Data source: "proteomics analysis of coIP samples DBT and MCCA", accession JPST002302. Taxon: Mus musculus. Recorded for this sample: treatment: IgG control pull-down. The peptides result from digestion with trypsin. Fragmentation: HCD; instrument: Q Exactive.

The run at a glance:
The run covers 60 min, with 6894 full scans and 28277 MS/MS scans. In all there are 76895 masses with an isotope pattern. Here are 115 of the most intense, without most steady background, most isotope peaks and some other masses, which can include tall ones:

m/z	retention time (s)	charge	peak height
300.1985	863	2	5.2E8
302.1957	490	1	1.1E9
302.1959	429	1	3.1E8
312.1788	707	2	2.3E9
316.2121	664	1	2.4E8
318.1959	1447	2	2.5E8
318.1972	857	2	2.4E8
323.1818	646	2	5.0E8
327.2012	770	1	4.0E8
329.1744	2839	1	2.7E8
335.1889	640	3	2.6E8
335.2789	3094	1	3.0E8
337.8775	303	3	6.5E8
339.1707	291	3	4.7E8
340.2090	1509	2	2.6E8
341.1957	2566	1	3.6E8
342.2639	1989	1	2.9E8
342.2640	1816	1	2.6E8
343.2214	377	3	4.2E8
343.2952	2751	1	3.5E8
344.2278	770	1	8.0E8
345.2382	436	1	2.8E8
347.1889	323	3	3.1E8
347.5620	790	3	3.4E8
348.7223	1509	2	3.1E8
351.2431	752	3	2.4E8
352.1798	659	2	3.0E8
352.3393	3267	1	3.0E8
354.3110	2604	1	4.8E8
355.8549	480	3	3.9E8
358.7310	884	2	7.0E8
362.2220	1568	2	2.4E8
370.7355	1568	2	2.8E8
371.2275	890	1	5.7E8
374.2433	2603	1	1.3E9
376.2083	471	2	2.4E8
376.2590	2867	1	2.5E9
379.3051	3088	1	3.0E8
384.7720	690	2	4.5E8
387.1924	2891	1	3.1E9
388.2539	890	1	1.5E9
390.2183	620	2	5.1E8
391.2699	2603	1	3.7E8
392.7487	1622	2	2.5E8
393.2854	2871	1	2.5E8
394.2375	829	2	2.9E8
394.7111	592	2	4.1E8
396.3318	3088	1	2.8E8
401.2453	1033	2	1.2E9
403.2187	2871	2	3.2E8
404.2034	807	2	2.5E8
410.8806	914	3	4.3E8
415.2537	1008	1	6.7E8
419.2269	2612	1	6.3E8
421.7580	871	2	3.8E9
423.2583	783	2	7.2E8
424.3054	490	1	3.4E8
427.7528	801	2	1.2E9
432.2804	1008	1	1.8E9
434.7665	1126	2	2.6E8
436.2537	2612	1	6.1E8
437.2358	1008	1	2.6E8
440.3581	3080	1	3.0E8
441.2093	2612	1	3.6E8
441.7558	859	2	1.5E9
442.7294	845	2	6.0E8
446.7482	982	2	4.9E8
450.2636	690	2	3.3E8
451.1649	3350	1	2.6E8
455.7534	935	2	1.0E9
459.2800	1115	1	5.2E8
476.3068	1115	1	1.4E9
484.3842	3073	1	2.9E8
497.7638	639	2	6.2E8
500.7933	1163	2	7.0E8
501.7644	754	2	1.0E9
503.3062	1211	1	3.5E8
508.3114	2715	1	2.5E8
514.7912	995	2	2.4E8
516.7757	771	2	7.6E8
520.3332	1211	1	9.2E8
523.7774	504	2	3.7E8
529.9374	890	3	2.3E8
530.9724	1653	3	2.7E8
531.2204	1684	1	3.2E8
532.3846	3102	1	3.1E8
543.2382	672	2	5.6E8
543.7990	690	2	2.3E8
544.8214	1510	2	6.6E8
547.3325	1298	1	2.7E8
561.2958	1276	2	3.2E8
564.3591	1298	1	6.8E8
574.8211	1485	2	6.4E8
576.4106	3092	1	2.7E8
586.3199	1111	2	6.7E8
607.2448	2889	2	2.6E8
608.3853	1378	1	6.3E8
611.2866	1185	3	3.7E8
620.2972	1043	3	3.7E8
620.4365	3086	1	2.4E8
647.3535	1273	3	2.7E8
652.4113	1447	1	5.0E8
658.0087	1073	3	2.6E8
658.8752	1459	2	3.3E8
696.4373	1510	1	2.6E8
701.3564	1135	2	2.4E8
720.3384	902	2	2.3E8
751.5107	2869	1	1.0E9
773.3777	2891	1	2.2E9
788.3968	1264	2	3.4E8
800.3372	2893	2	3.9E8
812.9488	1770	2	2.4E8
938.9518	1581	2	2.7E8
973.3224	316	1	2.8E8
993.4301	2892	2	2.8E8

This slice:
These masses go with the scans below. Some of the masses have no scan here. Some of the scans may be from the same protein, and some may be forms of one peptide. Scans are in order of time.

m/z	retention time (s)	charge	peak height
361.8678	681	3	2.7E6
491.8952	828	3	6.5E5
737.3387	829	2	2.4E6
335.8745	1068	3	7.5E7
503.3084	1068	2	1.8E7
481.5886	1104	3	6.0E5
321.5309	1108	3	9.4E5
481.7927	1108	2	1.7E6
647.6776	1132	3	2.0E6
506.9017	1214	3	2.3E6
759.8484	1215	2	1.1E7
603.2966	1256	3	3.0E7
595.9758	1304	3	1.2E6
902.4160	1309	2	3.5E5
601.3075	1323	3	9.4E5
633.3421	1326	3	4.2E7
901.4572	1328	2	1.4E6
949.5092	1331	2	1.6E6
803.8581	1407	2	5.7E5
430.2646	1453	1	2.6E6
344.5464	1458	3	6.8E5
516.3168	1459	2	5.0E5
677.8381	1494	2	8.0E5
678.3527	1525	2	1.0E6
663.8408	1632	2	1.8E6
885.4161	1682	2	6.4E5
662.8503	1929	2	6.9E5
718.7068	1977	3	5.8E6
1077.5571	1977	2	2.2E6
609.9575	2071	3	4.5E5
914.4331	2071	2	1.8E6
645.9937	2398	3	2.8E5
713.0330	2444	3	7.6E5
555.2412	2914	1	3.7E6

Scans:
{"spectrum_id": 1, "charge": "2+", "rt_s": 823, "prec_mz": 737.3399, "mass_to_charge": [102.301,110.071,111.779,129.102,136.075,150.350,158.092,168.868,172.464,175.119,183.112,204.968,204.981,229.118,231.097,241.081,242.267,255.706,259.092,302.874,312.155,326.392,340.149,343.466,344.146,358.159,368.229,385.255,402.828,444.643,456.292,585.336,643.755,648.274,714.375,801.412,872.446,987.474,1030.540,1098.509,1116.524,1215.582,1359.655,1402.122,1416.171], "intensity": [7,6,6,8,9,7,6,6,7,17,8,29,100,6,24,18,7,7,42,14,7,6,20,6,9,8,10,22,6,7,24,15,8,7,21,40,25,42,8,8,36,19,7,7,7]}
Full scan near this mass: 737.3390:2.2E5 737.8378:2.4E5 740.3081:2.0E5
Best candidate: EEVEDASEEAPLR
Est. probability: 99%
Explained peaks: y1 (175.119), y3 (385.255), y4 (456.292), y5 (585.336), y6 (714.375), y7 (801.412), y8 (872.446), y9 (987.474), y10 (1116.524), y11 (1215.582), b2 (259.092), b3 (358.159), y1-NH3 (158.092), y3-NH3 (368.229), y10-H2O (1098.509), b2-H2O (241.081), b3-H2O (340.149), a2 (231.097), int(EV) (229.118), int(VED) (344.146)

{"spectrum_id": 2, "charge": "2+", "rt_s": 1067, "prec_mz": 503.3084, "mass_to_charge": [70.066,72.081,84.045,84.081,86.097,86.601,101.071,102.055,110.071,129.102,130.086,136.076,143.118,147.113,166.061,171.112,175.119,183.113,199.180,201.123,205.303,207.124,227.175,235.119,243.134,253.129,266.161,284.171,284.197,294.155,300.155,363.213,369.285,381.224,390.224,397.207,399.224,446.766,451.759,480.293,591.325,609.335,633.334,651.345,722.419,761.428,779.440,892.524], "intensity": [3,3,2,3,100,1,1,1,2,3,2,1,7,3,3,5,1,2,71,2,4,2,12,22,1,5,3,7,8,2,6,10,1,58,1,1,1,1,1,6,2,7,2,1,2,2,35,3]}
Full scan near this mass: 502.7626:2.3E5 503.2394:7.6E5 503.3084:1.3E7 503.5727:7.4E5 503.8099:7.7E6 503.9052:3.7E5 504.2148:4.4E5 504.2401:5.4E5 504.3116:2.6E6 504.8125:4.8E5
Best candidate: LIGIEVPHK
Est. probability: 99%
Explained peaks: y1 (147.113), y2 (284.171), y3 (381.224), y4 (480.293), y5 (609.335), y6 (722.419), y7 (779.440), y7 2+ (390.224), y8 (892.524), y8 2+ (446.766), b2 (227.175), b3 (284.197), y1-H2O (129.102), y1-NH3 (130.086), y2-H2O (266.161), y3-H2O (363.213), y5-H2O (591.325), y7-H2O (761.428), a2 (199.180), int(IG-CO) (143.118), int(IG) (171.112), int(PH-CO) (207.124), int(PH) (235.119), int(IE) (243.134), int(GIE) (300.155), int(GIEV) (399.224), P immonium (70.066), V immonium (72.081), E-H2O immonium (84.045), K-NH3 immonium (84.081), L/I immonium (86.097), E immonium (102.055), H immonium (110.071)

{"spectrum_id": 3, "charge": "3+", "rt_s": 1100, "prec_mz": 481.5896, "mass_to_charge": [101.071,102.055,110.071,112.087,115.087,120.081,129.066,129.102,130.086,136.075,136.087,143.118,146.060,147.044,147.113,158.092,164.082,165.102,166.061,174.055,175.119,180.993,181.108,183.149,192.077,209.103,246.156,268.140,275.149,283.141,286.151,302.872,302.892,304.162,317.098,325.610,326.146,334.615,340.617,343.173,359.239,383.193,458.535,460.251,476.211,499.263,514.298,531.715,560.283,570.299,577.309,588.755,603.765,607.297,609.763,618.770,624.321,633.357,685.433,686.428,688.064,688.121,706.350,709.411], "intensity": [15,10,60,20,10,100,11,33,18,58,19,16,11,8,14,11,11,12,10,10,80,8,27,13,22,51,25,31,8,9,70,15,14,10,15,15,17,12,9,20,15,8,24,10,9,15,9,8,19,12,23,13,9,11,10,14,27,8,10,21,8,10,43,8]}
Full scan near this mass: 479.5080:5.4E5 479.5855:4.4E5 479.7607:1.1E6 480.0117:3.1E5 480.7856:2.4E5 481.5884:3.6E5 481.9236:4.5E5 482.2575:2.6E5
Best candidate: QRPGQGLEW(diox)IAR
Est. probability: 90%
Explained peaks: y1 (175.119), y2 (246.156), y3 (359.239), y4 (577.309), y5 (706.350), b6 (624.321), y1-NH3 (158.092), y4-NH3 (560.283), b2-NH3 (268.140), b5-H2O 2+ (275.149), b6-NH3 (607.297), a1 (101.071), int(PGQ) (283.141), E immonium (102.055), R-NH3 immonium (112.087)

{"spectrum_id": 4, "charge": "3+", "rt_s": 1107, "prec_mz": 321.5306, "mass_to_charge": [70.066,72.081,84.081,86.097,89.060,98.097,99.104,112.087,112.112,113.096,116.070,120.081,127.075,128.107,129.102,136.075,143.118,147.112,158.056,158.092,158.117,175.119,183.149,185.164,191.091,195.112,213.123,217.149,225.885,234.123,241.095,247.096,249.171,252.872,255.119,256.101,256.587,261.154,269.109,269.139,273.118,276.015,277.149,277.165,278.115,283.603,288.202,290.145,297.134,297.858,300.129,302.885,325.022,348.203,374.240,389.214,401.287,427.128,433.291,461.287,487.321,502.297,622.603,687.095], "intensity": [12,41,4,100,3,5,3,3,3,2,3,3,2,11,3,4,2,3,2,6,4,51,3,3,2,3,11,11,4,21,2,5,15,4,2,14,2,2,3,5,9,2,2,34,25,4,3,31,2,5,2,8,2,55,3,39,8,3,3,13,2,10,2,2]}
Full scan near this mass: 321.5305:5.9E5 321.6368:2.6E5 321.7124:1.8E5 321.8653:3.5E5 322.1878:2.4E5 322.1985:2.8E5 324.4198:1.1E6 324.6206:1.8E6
Best candidate: (+26)-IHALLVDR
Est. probability: 90%
Explained peaks: y1 (175.119), y2 (290.145), y3 (389.214), y3 2+ (195.112), y4 (502.297), b2 (277.165), b3 (348.203), b4 (461.287), y1-NH3 (158.092), y2-NH3 (273.118), a1 (112.112), a2 (249.171), a4 (433.291), V immonium (72.081), L/I immonium (86.097), R-NH3 immonium (112.087)

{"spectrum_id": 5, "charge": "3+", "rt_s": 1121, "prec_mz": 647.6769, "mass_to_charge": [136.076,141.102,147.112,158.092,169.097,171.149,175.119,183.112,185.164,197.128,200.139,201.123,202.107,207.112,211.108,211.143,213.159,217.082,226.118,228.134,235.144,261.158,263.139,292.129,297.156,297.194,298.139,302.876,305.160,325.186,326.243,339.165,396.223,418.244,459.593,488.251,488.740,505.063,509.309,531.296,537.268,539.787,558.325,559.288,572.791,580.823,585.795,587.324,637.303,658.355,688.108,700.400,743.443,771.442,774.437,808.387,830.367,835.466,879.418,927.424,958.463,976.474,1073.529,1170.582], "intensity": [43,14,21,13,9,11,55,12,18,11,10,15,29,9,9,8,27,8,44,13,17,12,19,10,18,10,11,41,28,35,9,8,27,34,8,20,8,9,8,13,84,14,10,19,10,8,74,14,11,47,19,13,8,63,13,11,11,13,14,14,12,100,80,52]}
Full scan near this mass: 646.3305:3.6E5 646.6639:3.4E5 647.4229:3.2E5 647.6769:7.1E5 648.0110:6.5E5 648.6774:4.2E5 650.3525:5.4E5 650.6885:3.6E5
Best candidate: APQVYVLPPPAEEMTK(carb)K
Est. probability: 90%
Explained peaks: y1 (147.112), y6 (808.387), y7 (879.418), y8 (976.474), y8 2+ (488.740), y9 (1073.529), y9 2+ (537.268), y10 (1170.582), y10 2+ (585.795), b2 (169.097), b3 (297.156), b4 (396.223), b5 (559.288), b6 (658.355), b7 (771.442), y8-H2O (958.463), a2 (141.102), a5 (531.296), a7 (743.443), int(VL-CO) (185.164), int(QV-CO) (200.139), int(LP) (211.143), int(VL) (213.159), int(PQ) (226.118), int(QV) (228.134), int(VY-CO) (235.144), int(VY) (263.139), int(PAE) (298.139), int(PQV) (325.186), int(PQVY) (488.251), int(PQVYVL) (700.400), Y immonium (136.076)

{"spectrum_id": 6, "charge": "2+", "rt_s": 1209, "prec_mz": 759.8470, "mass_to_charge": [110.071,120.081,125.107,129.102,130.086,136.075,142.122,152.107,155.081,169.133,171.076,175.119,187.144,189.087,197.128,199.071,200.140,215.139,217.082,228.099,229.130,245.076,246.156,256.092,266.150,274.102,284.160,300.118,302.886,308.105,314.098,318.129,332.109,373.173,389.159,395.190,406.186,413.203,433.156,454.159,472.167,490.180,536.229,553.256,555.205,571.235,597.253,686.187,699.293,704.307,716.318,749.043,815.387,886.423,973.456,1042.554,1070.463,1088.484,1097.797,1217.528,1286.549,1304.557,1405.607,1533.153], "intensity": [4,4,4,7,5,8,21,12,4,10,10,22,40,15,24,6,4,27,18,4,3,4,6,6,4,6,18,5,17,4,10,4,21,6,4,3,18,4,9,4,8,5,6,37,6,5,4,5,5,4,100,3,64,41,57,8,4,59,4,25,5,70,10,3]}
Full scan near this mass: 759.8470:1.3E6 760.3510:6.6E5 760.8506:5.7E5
Best candidate: LTSEDSAVYFC(cam)AR
Est. probability: 99%
Explained peaks: y1 (175.119), y2 (246.156), y3 (406.186), y4 (553.256), y5 (716.318), y6 (815.387), y7 (886.423), y8 (973.456), y9 (1088.484), y10 (1217.528), y11 (1304.557), y12 (1405.607), b2 (215.139), b7 (704.307), y2-NH3 (229.130), y3-NH3 (389.159), y4-NH3 (536.229), y5-NH3 (699.293), y9-H2O (1070.463), y11-H2O (1286.549), b2-H2O (197.128), b3-H2O (284.160), b4-H2O (413.203), a2 (187.144), int(TS-H2O) (171.076), int(TS) (189.087), int(SE-H2O) (199.071), int(SE) (217.082), int(ED) (245.076), int(DSA-H2O) (256.092), int(DSA) (274.102), int(TSE-H2O) (300.118), int(FC(cam)) (308.105), int(SED-H2O) (314.098), int(TSE) (318.129), int(SED) (332.109), int(DSAV) (373.173), int(TSED) (433.156), F immonium (120.081), Y immonium (136.075)

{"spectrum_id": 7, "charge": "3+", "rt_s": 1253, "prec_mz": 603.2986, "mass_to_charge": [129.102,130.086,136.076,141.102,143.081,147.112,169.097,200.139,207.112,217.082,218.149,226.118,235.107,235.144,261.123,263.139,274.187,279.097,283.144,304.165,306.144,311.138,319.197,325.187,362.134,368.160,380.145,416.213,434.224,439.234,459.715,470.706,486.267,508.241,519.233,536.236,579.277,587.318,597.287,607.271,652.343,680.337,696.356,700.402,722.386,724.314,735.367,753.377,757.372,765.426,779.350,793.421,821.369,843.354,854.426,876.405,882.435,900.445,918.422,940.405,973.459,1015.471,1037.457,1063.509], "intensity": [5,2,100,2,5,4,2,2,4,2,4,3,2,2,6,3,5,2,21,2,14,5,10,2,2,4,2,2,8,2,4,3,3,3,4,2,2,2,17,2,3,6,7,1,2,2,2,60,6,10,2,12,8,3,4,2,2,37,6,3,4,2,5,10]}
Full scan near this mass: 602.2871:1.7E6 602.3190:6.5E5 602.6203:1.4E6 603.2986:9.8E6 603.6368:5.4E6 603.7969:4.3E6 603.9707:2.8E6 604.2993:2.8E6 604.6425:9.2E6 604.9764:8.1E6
Best candidate: not identified

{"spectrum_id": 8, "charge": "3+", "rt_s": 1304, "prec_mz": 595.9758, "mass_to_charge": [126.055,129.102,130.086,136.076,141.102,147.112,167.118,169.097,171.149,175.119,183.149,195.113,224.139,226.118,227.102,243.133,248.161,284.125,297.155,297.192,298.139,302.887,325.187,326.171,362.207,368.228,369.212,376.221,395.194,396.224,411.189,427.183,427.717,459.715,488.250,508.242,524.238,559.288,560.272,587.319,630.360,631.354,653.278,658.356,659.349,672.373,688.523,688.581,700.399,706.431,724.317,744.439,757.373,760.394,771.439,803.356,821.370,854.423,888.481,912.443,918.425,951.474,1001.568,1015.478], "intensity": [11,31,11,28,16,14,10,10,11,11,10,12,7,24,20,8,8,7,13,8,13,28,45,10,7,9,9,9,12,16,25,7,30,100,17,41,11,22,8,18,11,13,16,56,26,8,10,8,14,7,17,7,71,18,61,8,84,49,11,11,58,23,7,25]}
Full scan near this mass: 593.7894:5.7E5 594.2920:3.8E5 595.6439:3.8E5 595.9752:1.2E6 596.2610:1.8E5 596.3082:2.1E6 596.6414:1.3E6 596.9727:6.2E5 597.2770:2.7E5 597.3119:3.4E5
Compared with scan 5, this peptide measures about 155.10 Da lighter. Shared peaks include that scan's b2, b3, b4, b5, b6, b7 and y1. Moved by the same mass, divided by the ion's charge: that scan's y6 to 653.278 (y5 here), y7 to 724.317 (y6 here), y8 to 821.370 (y7 here), y8 2+ to 411.189 (y7 2+ here), y9 to 918.425 (y8 here).
Best candidate: APQVYVLPPPAEEM(ox)TK
Est. probability: 99%
Explained peaks: y1 (147.112), y2 (248.161), y3 (395.194), y4 (524.238), y5 (653.278), y6 (724.317), y7 (821.370), y7 2+ (411.189), y8 (918.425), y8 2+ (459.715), y9 (1015.478), y9 2+ (508.242), b2 (169.097), b3 (297.155), b4 (396.224), b5 (559.288), b6 (658.356), b7 (771.439), y1-H2O (129.102), y1-NH3 (130.086), y7-CH4SO (757.373), y7-H2O (803.356), y8-CH4SO (854.423), y8-CH4SO 2+ (427.717), y9-CH4SO (951.474), a2 (141.102), a4 (368.228), a6 (630.360), int(PP-CO) (167.118), int(PP) (195.113), int(PQ) (226.118), int(PAE) (298.139), int(PQV) (325.187), int(VYV) (362.207), int(YVL) (376.221), int(PAEE) (427.183), int(PQVY) (488.250), int(PQVYV) (587.319), int(PQVYVL) (700.399), Y immonium (136.076)

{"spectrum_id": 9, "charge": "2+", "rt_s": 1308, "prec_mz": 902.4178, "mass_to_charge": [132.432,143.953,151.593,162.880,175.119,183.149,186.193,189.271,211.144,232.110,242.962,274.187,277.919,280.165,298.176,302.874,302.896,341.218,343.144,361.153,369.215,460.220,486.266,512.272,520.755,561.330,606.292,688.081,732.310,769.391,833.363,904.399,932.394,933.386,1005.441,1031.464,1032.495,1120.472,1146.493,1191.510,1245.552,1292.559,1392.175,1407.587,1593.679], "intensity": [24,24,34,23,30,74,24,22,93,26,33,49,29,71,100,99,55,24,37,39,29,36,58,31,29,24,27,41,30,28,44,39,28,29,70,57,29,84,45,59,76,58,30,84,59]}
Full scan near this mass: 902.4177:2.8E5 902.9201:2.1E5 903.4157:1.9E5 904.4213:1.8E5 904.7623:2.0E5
Best candidate: (+26)-IASVDTADTATYYC(cam)AR
Est. probability: 85%
Explained peaks: y1 (175.119), y5 (732.310), y6 (833.363), y7 (904.399), y8 (1005.441), y9 (1120.472), y10 (1191.510), y11 (1292.559), y12 (1407.587), y14 (1593.679), b2 (211.144), b3 (298.176), b5 (512.272), b3-H2O (280.165), a2 (183.149)

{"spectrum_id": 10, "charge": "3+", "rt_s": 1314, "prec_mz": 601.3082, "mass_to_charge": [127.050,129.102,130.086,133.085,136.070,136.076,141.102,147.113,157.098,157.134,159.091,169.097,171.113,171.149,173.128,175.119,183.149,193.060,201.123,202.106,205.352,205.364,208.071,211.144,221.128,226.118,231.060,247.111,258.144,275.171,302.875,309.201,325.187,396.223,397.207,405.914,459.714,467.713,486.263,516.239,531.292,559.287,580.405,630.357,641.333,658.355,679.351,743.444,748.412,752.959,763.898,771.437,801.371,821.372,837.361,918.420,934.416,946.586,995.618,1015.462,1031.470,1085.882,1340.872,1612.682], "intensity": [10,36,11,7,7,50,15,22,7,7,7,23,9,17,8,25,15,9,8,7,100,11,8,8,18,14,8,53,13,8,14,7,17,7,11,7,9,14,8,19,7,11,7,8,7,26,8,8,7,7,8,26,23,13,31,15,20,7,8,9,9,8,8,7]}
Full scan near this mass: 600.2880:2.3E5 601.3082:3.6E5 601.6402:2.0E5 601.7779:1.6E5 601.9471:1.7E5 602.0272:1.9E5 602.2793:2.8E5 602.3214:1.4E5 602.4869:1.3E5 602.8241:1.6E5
Relative to scan 8, this peptide measures about 16.00 Da heavier. Recurring here: scan 8's b2, b4, b5, b6, b7 and y1. Moved by the same mass, divided by the ion's charge: scan 8's y7 to 837.361, y8 to 934.416, y8 2+ to 467.713, y9 to 1031.470, y9 2+ to 516.239.
Best candidate: APQVYVLPPPAEEM(diox)TK
Est. probability: 80%
Explained peaks: y1 (147.113), y7 (837.361), y8 (934.416), y8 2+ (467.713), y9 (1031.470), y9 2+ (516.239), b2 (169.097), b4 (396.223), b5 (559.287), b6 (658.355), b7 (771.437), y1-H2O (129.102), y1-NH3 (130.086), b6-NH3 (641.333), a2 (141.102), a5 (531.292), a6 (630.357), a7 (743.444), int(PQV) (325.187), Y immonium (136.076)

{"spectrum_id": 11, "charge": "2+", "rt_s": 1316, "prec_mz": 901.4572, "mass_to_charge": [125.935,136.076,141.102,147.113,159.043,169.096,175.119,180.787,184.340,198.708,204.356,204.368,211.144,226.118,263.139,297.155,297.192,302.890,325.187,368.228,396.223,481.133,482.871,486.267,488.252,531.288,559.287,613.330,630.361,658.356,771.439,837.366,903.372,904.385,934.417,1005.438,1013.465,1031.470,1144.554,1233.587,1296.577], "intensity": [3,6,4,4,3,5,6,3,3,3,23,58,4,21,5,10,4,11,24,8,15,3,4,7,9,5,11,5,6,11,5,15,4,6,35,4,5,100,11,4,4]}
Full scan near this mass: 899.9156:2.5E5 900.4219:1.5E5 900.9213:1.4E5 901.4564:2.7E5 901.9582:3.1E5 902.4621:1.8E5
Relative to scan 8, this peptide measures about 15.99 Da heavier. The peaks in common include that scan's b2, b3, b4, b5, b6, b7 and y1. Shifted by that mass: that scan's y7 to 837.366, y8 to 934.417, y9 to 1031.470.
Best candidate: APQVYVLPPP(ox)AEEM(ox)TK
Est. probability: 65%
Explained peaks: y1 (147.113), y7 (837.366), y8 (934.417), y9 (1031.470), y10 (1144.554), b2 (169.096), b3 (297.155), b4 (396.223), b5 (559.287), b6 (658.356), b7 (771.439), y9-H2O (1013.465), a2 (141.102), a4 (368.228), a5 (531.288), a6 (630.361), int(LP) (211.144), int(PQ) (226.118), int(VY) (263.139), int(PQV) (325.187), int(PQVY) (488.252), Y immonium (136.076)

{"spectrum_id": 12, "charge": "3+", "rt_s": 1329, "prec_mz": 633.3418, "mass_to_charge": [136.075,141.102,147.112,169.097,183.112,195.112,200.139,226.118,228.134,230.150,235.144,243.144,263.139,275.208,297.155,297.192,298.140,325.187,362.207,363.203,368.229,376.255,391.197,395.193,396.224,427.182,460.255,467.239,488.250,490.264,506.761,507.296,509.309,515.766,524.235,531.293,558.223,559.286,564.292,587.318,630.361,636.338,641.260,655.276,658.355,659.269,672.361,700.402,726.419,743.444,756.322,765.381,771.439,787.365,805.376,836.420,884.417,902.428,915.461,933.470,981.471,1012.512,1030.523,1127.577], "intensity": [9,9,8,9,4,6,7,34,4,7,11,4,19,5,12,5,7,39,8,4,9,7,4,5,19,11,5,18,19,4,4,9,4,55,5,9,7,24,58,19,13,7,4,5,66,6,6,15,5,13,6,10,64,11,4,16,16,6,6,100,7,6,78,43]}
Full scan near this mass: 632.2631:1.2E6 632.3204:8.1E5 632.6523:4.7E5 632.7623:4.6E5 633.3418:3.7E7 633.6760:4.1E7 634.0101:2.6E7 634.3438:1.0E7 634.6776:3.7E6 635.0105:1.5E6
Relative to scan 5, this peptide measures about 43.01 Da lighter. The peaks in common include that scan's b2, b3, b4, b5, b6, b7 and y1. Shifted by that mass, divided by the ion's charge: scan 5's y6 to 765.381, y7 to 836.420, y8 to 933.470, y8 2+ to 467.239, y9 to 1030.523.
Best candidate: APQVYVLPPPAEEMTKK
Est. probability: 99%
Explained peaks: y1 (147.112), y2 (275.208), y3 (376.255), y4 (507.296), y5 (636.338), y6 (765.381), y7 (836.420), y8 (933.470), y8 2+ (467.239), y9 (1030.523), y9 2+ (515.766), y10 (1127.577), y10 2+ (564.292), b2 (169.097), b3 (297.155), b4 (396.224), b5 (559.286), b6 (658.355), b7 (771.439), y4-NH3 (490.264), y8-H2O (915.461), y9-H2O (1012.512), y9-H2O 2+ (506.761), a2 (141.102), a4 (368.229), a5 (531.293), a6 (630.361), a7 (743.444), int(PP) (195.112), int(QV-CO) (200.139), int(PQ) (226.118), int(QV) (228.134), int(TK) (230.150), int(VY-CO) (235.144), int(VY) (263.139), int(PAE) (298.140), int(PQV) (325.187), int(VYV) (362.207), int(PPPA) (363.203), int(QVY) (391.197), int(PPAE) (395.193), int(PAEE) (427.182), int(PQVY) (488.250), int(PPAEE) (524.235), int(PAEEM) (558.223), int(PQVYV) (587.318), int(PPAEEM) (655.276), int(PAEEMT) (659.269), int(PQVYVL) (700.402), Y immonium (136.075)

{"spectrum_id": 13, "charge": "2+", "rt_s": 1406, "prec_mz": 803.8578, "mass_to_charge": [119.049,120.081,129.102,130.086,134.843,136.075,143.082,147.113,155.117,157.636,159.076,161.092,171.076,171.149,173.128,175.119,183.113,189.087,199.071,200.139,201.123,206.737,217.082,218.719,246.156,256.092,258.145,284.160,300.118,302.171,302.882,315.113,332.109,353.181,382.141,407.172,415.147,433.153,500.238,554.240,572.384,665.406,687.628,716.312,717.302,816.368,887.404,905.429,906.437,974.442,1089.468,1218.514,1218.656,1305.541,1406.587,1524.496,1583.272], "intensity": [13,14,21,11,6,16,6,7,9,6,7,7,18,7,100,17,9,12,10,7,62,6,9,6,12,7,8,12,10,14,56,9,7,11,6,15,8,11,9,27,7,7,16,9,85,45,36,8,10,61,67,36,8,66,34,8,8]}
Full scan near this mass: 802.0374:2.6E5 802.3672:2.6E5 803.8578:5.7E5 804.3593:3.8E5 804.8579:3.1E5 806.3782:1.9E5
Best candidate: none found

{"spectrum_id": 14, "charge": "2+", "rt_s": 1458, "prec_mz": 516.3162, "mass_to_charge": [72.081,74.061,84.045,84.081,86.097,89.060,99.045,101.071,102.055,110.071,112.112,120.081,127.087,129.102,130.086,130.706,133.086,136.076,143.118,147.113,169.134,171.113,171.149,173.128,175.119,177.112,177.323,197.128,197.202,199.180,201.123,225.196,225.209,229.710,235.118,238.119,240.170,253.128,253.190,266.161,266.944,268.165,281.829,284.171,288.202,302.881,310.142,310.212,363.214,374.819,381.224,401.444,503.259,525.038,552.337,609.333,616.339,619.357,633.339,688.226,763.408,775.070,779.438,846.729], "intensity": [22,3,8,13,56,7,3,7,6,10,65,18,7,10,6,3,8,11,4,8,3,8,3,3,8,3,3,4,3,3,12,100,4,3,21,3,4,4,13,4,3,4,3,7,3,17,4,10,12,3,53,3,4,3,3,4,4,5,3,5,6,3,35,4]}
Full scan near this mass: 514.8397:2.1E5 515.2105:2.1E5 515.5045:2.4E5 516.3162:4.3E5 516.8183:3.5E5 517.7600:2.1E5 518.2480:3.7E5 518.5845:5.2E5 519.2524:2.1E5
Against scan 2, the neutral mass is about 26.02 Da heavier. Recurring here: that scan's y1, y2, y3, y5 and y7. Moved by the same mass: that scan's b2 to 253.190, b3 to 310.212.
Best candidate: (+26)-LIGIEVPHK
Est. probability: 85%
Explained peaks: y1 (147.113), y2 (284.171), y3 (381.224), y5 (609.333), y7 (779.438), b2 (253.190), b3 (310.212), b5 (552.337), y1-H2O (129.102), y1-NH3 (130.086), y2-H2O (266.161), y3-H2O (363.214), a1 (112.112), a2 (225.196), int(IG-CO) (143.118), int(VP-CO) (169.134), int(IG) (171.113), int(VP) (197.128), int(PH) (235.118), V immonium (72.081), E-H2O immonium (84.045), K-NH3 immonium (84.081), L/I immonium (86.097), E immonium (102.055), H immonium (110.071)

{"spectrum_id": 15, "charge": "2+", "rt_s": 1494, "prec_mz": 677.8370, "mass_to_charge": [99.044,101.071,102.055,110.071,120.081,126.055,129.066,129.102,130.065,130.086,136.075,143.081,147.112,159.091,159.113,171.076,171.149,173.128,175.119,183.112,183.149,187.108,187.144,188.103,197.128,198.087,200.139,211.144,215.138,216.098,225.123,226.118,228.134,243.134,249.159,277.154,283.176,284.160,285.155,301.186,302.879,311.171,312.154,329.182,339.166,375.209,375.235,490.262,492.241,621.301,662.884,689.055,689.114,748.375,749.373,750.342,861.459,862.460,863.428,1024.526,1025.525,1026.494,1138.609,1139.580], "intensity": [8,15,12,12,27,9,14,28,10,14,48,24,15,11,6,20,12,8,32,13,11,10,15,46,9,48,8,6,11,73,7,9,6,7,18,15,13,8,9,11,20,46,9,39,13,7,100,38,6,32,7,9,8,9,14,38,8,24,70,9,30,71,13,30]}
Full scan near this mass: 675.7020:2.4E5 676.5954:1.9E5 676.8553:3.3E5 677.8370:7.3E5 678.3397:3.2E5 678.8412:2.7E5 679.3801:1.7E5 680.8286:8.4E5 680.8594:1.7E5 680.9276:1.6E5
Best candidate: NTLYLEMS(fo)SLR
Est. probability: 75%
Next best: NTLYLEMSS(fo)LR (10%)
Too few site-determining ions to place the modification firmly.
Explained peaks for the leading candidate: y1 (175.119), y3 (375.235), y4 (490.262), y5 (621.301), y6 (750.342), y7 (863.428), y8 (1026.494), y9 (1139.580), b2 (216.098), b3 (329.182), b4 (492.241), b2-H2O (198.087), b3-H2O (311.171), b3-NH3 (312.154), a2 (188.103), a3 (301.186), int(TL-CO) (187.144), int(TL-H2O) (197.128), int(TL) (215.138), int(LE-H2O) (225.123), int(LE) (243.134), int(LY-CO) (249.159), int(LY) (277.154), E immonium (102.055), Y immonium (136.075)

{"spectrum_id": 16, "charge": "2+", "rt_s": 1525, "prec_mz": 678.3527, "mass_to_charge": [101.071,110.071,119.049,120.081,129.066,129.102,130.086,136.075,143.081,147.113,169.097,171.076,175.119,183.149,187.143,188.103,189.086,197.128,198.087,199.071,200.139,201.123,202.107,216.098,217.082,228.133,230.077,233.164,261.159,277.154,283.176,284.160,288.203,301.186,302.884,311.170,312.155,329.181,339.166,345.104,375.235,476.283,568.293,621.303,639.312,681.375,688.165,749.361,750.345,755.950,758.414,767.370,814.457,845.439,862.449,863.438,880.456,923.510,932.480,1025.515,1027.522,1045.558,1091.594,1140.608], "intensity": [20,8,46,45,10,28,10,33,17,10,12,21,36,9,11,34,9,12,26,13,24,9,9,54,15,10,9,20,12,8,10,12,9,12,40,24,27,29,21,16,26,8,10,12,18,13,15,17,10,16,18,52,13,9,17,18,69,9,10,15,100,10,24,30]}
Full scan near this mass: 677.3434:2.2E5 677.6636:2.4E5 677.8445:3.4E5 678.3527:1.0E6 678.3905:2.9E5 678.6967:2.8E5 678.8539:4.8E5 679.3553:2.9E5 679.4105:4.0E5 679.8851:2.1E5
Best candidate: NTLFLQM(diox)TSLR
Est. probability: 90%
Explained peaks: y1 (175.119), y2 (288.203), y3 (375.235), y4 (476.283), y5 (639.312), y6 (767.370), y7 (880.456), y8 (1027.522), y9 (1140.608), b2 (216.098), b3 (329.181), y5-H2O (621.303), y6-H2O (749.361), y6-NH3 (750.345), y7-H2O (862.449), b2-H2O (198.087), b2-NH3 (199.071), b3-H2O (311.170), b3-NH3 (312.155), a2 (188.103), a3 (301.186), int(TS-H2O) (171.076), int(TS) (189.086), int(SL) (201.123), int(LF-CO) (233.164), int(LF) (261.159), Q immonium (101.071), F immonium (120.081)

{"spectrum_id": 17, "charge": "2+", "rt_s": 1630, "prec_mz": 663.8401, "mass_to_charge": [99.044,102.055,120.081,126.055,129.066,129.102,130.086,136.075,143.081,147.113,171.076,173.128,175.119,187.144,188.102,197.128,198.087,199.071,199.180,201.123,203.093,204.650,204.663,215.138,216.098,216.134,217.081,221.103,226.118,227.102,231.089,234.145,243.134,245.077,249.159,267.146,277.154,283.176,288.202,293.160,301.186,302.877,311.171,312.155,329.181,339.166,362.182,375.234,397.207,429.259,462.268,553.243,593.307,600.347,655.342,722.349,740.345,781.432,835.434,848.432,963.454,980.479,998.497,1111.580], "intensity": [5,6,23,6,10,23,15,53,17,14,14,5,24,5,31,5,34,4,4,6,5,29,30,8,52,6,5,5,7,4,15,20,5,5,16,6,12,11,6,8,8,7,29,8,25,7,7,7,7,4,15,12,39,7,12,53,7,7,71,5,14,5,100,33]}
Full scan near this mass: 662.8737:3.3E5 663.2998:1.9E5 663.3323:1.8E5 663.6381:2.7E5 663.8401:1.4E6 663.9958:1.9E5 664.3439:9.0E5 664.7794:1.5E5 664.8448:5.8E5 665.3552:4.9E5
Best candidate: NTLYLEMSSLR
Est. probability: 99%
Explained peaks: y1 (175.119), y2 (288.202), y3 (375.234), y4 (462.268), y5 (593.307), y6 (722.349), y7 (835.434), y8 (998.497), y9 (1111.580), b2 (216.098), b3 (329.181), y8-H2O (980.479), b2-H2O (198.087), b2-NH3 (199.071), b3-H2O (311.171), b3-NH3 (312.155), a2 (188.102), a3 (301.186), int(SL-CO) (173.128), int(TL-CO) (187.144), int(TL-H2O) (197.128), int(SL) (201.123), int(TL) (215.138), int(LE) (243.134), int(LY-CO) (249.159), int(LY) (277.154), E immonium (102.055), Y immonium (136.075)

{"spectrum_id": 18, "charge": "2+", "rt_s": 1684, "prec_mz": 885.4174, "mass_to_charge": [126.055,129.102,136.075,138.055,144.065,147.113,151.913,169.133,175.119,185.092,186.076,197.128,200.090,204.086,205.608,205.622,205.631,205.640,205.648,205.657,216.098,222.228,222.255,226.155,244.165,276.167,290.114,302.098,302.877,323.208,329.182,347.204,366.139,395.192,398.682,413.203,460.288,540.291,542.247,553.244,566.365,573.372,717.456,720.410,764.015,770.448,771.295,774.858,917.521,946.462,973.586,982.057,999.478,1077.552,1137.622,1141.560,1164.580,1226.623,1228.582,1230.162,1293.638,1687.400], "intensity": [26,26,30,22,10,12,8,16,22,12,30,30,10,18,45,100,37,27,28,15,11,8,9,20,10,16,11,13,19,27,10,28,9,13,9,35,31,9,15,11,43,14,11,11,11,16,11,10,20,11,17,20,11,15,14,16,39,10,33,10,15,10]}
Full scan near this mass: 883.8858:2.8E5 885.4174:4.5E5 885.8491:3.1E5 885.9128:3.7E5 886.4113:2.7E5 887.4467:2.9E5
Best candidate: (+26)-LGTDESC(cam)FNM(ox)ILATR
Est. probability: 90%
Explained peaks: y1 (175.119), y2 (276.167), y3 (347.204), y4 (460.288), y5 (573.372), y6 (720.410), y9 (1141.560), y10 (1228.582), b2 (197.128), b4 (413.203), b5 (542.247), y7-CH4SO (770.448), y8-CH4SO (917.521), y9-CH4SO (1077.552), y10-CH4SO (1164.580), b4-H2O (395.192), b7-H2O (771.295), a2 (169.133)

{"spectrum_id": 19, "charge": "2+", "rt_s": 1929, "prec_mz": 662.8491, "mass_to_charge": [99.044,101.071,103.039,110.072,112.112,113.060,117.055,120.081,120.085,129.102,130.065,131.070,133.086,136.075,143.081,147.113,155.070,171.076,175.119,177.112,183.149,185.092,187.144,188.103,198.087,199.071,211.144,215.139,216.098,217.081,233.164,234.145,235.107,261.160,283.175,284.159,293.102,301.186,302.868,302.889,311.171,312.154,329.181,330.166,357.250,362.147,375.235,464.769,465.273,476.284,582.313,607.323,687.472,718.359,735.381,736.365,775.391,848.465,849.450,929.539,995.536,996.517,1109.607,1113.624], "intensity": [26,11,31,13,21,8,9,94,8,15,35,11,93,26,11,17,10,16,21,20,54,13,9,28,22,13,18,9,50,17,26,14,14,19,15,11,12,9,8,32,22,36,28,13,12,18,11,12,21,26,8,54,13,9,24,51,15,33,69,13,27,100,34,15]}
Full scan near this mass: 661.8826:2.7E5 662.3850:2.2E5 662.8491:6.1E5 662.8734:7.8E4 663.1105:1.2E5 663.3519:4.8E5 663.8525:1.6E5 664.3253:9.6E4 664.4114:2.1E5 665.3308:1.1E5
Relative to scan 16, this peptide measures about 31.01 Da lighter. The peaks in common include that scan's b2, b3, y1, y3 and y4. Moved by the same mass: scan 16's y6 to 736.365, y7 to 849.450, y8 to 996.517, y9 to 1109.607.
Best candidate: NTLFLQ(deam)MTSLR
Est. probability: 98%
Explained peaks: y1 (175.119), y3 (375.235), y4 (476.284), y5 (607.323), y6 (736.365), y7 (849.450), y8 (996.517), y9 (1109.607), b2 (216.098), b3 (329.181), y6-H2O (718.359), b2-H2O (198.087), b2-NH3 (199.071), b3-H2O (311.171), b3-NH3 (312.154), a2 (188.103), a3 (301.186), int(TL-CO) (187.144), int(TL) (215.139), int(LF-CO) (233.164), int(LF) (261.160), F immonium (120.081)

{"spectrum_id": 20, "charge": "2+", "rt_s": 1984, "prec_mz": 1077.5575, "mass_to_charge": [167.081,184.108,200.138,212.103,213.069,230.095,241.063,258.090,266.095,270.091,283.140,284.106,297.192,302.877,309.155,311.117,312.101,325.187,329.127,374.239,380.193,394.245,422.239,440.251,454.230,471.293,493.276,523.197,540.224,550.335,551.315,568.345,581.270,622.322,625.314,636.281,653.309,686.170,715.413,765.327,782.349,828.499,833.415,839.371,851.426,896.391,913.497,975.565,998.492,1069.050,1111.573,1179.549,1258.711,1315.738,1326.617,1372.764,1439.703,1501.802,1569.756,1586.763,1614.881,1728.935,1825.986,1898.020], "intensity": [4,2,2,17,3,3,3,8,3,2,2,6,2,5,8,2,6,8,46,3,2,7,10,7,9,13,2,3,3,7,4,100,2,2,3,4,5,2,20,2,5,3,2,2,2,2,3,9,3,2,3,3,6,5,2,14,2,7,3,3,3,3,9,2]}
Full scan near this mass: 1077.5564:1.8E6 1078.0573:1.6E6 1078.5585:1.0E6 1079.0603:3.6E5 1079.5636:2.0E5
Best candidate: C(cam)PAPNLEGGPSVFIFPPNIK
Est. probability: 99%
Explained peaks: y3 (374.239), y4 (471.293), y5 (568.345), y6 (715.413), y7 (828.499), y8 (975.565), y11 (1258.711), y12 (1315.738), y13 (1372.764), y14 (1501.802), y15 (1614.881), y16 (1728.935), y17 (1825.986), y17 2+ (913.497), b2 (258.090), b3 (329.127), b5 (540.224), b6 (653.309), b7 (782.349), b8 (839.371), b9 (896.391), b12 (1179.549), b13 (1326.617), b14 (1439.703), b15 (1586.763), y5-NH3 (551.315), b3-H2O (311.117), b5-NH3 (523.197), b6-NH3 (636.281), b7-NH3 (765.327), a2 (230.095), a6 (625.314), prec-NH3 2+ (1069.050), int(PN-CO) (184.108), int(PN) (212.103), int(APN) (283.140), int(PPN) (309.155), int(PNL) (325.187), int(PAPN) (380.193), int(PPNI) (422.239), int(PNLE) (454.230), int(PAPNL) (493.276), int(PAPNLE) (622.322)

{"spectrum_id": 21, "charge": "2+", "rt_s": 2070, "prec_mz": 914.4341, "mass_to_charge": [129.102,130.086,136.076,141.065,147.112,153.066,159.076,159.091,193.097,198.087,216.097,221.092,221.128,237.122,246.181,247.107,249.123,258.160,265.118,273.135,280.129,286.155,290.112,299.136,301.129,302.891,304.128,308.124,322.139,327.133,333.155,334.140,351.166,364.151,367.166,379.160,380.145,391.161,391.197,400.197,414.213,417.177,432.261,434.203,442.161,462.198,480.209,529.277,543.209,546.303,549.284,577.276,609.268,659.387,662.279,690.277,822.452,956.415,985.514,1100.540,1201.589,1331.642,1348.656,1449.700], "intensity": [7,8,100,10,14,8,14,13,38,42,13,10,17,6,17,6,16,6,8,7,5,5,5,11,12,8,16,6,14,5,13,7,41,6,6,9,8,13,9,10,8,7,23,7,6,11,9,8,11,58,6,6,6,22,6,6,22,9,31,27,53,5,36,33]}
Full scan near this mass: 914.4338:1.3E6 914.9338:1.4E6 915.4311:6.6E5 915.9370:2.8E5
Best candidate: ASGYTFTDYYINWVK
Est. probability: 99%
Explained peaks: y1 (147.112), y2 (246.181), y3 (432.261), y4 (546.303), y5 (659.387), y6 (822.452), y7 (985.514), y8 (1100.540), y9 (1201.589), y10 (1348.656), y11 (1449.700), b2 (159.076), b3 (216.097), b4 (379.160), b5 (480.209), y1-H2O (129.102), y1-NH3 (130.086), y4-NH3 (529.277), b2-H2O (141.065), b3-H2O (198.087), b5-H2O (462.198), b6-H2O (609.268), a4 (351.166), int(GY-CO) (193.097), int(GY) (221.092), int(TF-CO) (221.128), int(YT-CO) (237.122), int(YT-H2O) (247.107), int(TF) (249.123), int(WV-CO) (258.160), int(YT) (265.118), int(NW-CO) (273.135), int(WV) (286.155), int(SGY-H2O) (290.112), int(NW) (301.129), int(GYT-H2O) (304.128), int(SGY) (308.124), int(GYT) (322.139), int(YY) (327.133), int(FTD) (364.151), int(TDY) (380.145), int(YIN) (391.197), int(NWV) (400.197), int(INW) (414.213), int(DYY) (442.161), int(TDYY) (543.209), int(YINW) (577.276), Y immonium (136.076), W immonium (159.091)

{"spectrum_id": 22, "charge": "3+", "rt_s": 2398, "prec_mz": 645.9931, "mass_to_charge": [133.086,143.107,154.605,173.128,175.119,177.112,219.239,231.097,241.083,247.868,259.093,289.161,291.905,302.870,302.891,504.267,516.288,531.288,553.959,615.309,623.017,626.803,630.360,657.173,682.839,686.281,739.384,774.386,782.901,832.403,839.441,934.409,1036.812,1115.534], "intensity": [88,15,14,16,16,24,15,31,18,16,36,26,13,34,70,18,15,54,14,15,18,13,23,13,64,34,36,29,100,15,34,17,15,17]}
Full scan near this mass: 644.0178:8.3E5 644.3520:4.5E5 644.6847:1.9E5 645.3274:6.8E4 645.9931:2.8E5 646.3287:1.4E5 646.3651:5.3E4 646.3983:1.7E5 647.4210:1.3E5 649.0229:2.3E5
Best candidate: EEISLLEDLNQVIENR plus a sodium ion in place of a proton (+21.982 Da), site not determined
Est. probability: 90%
Explained peaks: y1 (175.119), y2 (289.161), y4 (531.288), y5 (630.360), y11 2+ (682.839), y12 2+ (739.384), y13 2+ (782.901), y14 2+ (839.441), b2 (259.093), y13-NH3 2+ (774.386), b2-H2O (241.083), a2 (231.097)

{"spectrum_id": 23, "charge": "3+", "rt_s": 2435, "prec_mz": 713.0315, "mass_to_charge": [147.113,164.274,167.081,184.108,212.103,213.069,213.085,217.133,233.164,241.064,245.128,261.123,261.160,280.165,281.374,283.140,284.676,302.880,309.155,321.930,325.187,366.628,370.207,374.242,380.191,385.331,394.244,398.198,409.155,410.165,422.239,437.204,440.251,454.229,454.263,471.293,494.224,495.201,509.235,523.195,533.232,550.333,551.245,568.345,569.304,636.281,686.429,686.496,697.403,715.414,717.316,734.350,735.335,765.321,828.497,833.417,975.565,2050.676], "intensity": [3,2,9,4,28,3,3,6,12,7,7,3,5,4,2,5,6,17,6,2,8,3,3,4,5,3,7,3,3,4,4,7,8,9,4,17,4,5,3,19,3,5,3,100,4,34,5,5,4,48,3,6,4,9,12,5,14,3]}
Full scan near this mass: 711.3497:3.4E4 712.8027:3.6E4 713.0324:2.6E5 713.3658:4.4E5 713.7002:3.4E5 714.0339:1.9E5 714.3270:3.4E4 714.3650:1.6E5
Against scan 20, this peptide measures about 17.03 Da lighter. The peaks in common include scan 20's y3, y4, y5, y6, y7 and y8. Moved by the same mass: scan 20's b2 to 241.064, b5 to 523.195, b6 to 636.281, b7 to 765.321.
Best candidate: C(pyrocam)PAPNLEGGPSVFIFPPNIK
Est. probability: 75%
Explained peaks: y1 (147.113), y3 (374.242), y4 (471.293), y5 (568.345), y5 2+ (284.676), y6 (715.414), y7 (828.497), y8 (975.565), b2 (241.064), b4 (409.155), b5 (523.195), b6 (636.281), b7 (765.321), y4-NH3 (454.263), a2 (213.069), a5 (495.201), int(PN-CO) (184.108), int(PN) (212.103), int(FP-CO) (217.133), int(FI-CO) (233.164), int(FP) (245.128), int(FI) (261.160), int(APN) (283.140), int(PPN) (309.155), int(PNL) (325.187), int(PAPN) (380.191), int(PPNI) (422.239), int(PNLE) (454.229)

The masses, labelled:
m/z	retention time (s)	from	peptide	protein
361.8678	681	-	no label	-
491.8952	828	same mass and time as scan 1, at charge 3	EEVEDASEEAPLR	a variant or close relative of Srl
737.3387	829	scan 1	EEVEDASEEAPLR	a variant or close relative of Srl
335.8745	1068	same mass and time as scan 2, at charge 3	LIGIEVPHK	Srl
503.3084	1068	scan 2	LIGIEVPHK	Srl
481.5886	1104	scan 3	QRPGQGLEW(diox)IAR	a variant or close relative of Ig-like domain-containing protein (Q9D8L4)
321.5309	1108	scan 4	(+26)-IHALLVDR	Srl
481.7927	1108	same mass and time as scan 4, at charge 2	(+26)-IHALLVDR	Srl
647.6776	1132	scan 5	APQVYVLPPPAEEMTK(carb)K	Ig-like domain-containing protein (Q9D8L4)
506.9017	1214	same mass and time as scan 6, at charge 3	LTSEDSAVYFC(cam)AR	Ig-like domain-containing protein (Q9D8L4) (or a close relative)
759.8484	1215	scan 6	LTSEDSAVYFC(cam)AR	Ig-like domain-containing protein (Q9D8L4) (or a close relative)
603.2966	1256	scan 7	no label	-
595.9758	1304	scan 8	APQVYVLPPPAEEM(ox)TK	Ig-like domain-containing protein (Q9D8L4)
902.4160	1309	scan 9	(+26)-IASVDTADTATYYC(cam)AR	Fab4201 heavy chain (A0A0M3KL48)
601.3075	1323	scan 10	APQVYVLPPPAEEM(diox)TK (uncertain)	Ig-like domain-containing protein (Q9D8L4), if the peptide is right
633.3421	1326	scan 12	APQVYVLPPPAEEMTKK	Ig-like domain-containing protein (Q9D8L4)
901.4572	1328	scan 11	APQVYVLPPP(ox)AEEM(ox)TK (uncertain)	Ig-like domain-containing protein (Q9D8L4), if the peptide is right
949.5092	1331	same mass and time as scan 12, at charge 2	APQVYVLPPPAEEMTKK	Ig-like domain-containing protein (Q9D8L4)
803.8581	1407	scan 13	no label	-
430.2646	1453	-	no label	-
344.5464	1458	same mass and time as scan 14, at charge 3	(+26)-LIGIEVPHK	Srl
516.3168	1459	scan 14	(+26)-LIGIEVPHK	Srl
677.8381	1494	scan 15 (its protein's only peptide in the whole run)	NTLYLEMS(fo)SLR (site uncertain)	IgA heavy chain variable region (K7TDT7) (rests on one peptide)
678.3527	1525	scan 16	NTLFLQM(diox)TSLR	Ighg
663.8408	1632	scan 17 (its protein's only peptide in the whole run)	NTLYLEMSSLR	IgA heavy chain variable region (K7TDT7) (rests on one peptide)
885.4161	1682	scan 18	(+26)-LGTDESC(cam)FNM(ox)ILATR	Anxa7
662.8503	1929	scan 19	NTLFLQ(deam)MTSLR	Ighg
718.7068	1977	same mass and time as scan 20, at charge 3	C(cam)PAPNLEGGPSVFIFPPNIK	Ighg
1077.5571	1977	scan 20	C(cam)PAPNLEGGPSVFIFPPNIK	Ighg
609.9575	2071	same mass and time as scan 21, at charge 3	ASGYTFTDYYINWVK	Ig-like domain-containing protein (Q9D8L4)
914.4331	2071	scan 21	ASGYTFTDYYINWVK	Ig-like domain-containing protein (Q9D8L4)
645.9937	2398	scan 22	EEISLLEDLNQVIENR with a sodium ion in place of a proton (+21.982 Da) (unlocalised)	Srl
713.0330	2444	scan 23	C(pyrocam)PAPNLEGGPSVFIFPPNIK (uncertain)	Ighg, if the peptide is right
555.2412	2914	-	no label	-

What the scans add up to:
- Scans 1, 2, 4, 14 and 22: 4 peptides of Sarcalumenin (Srl, Q7TQ48) or of its close relatives.
- Scans 3, 5, 6, 8, 12 and 21: 5 peptides of Ig-like domain-containing protein (Q9D8L4) or of its close relatives. Scans 10 and 11 may belong here too.
- Scans 16, 19 and 20: 2 peptides of Ighg protein (Ighg, Q91Z05). These scans cover residues 96-106 and 255-274 of its 473 residues. Scan 23 may belong here too.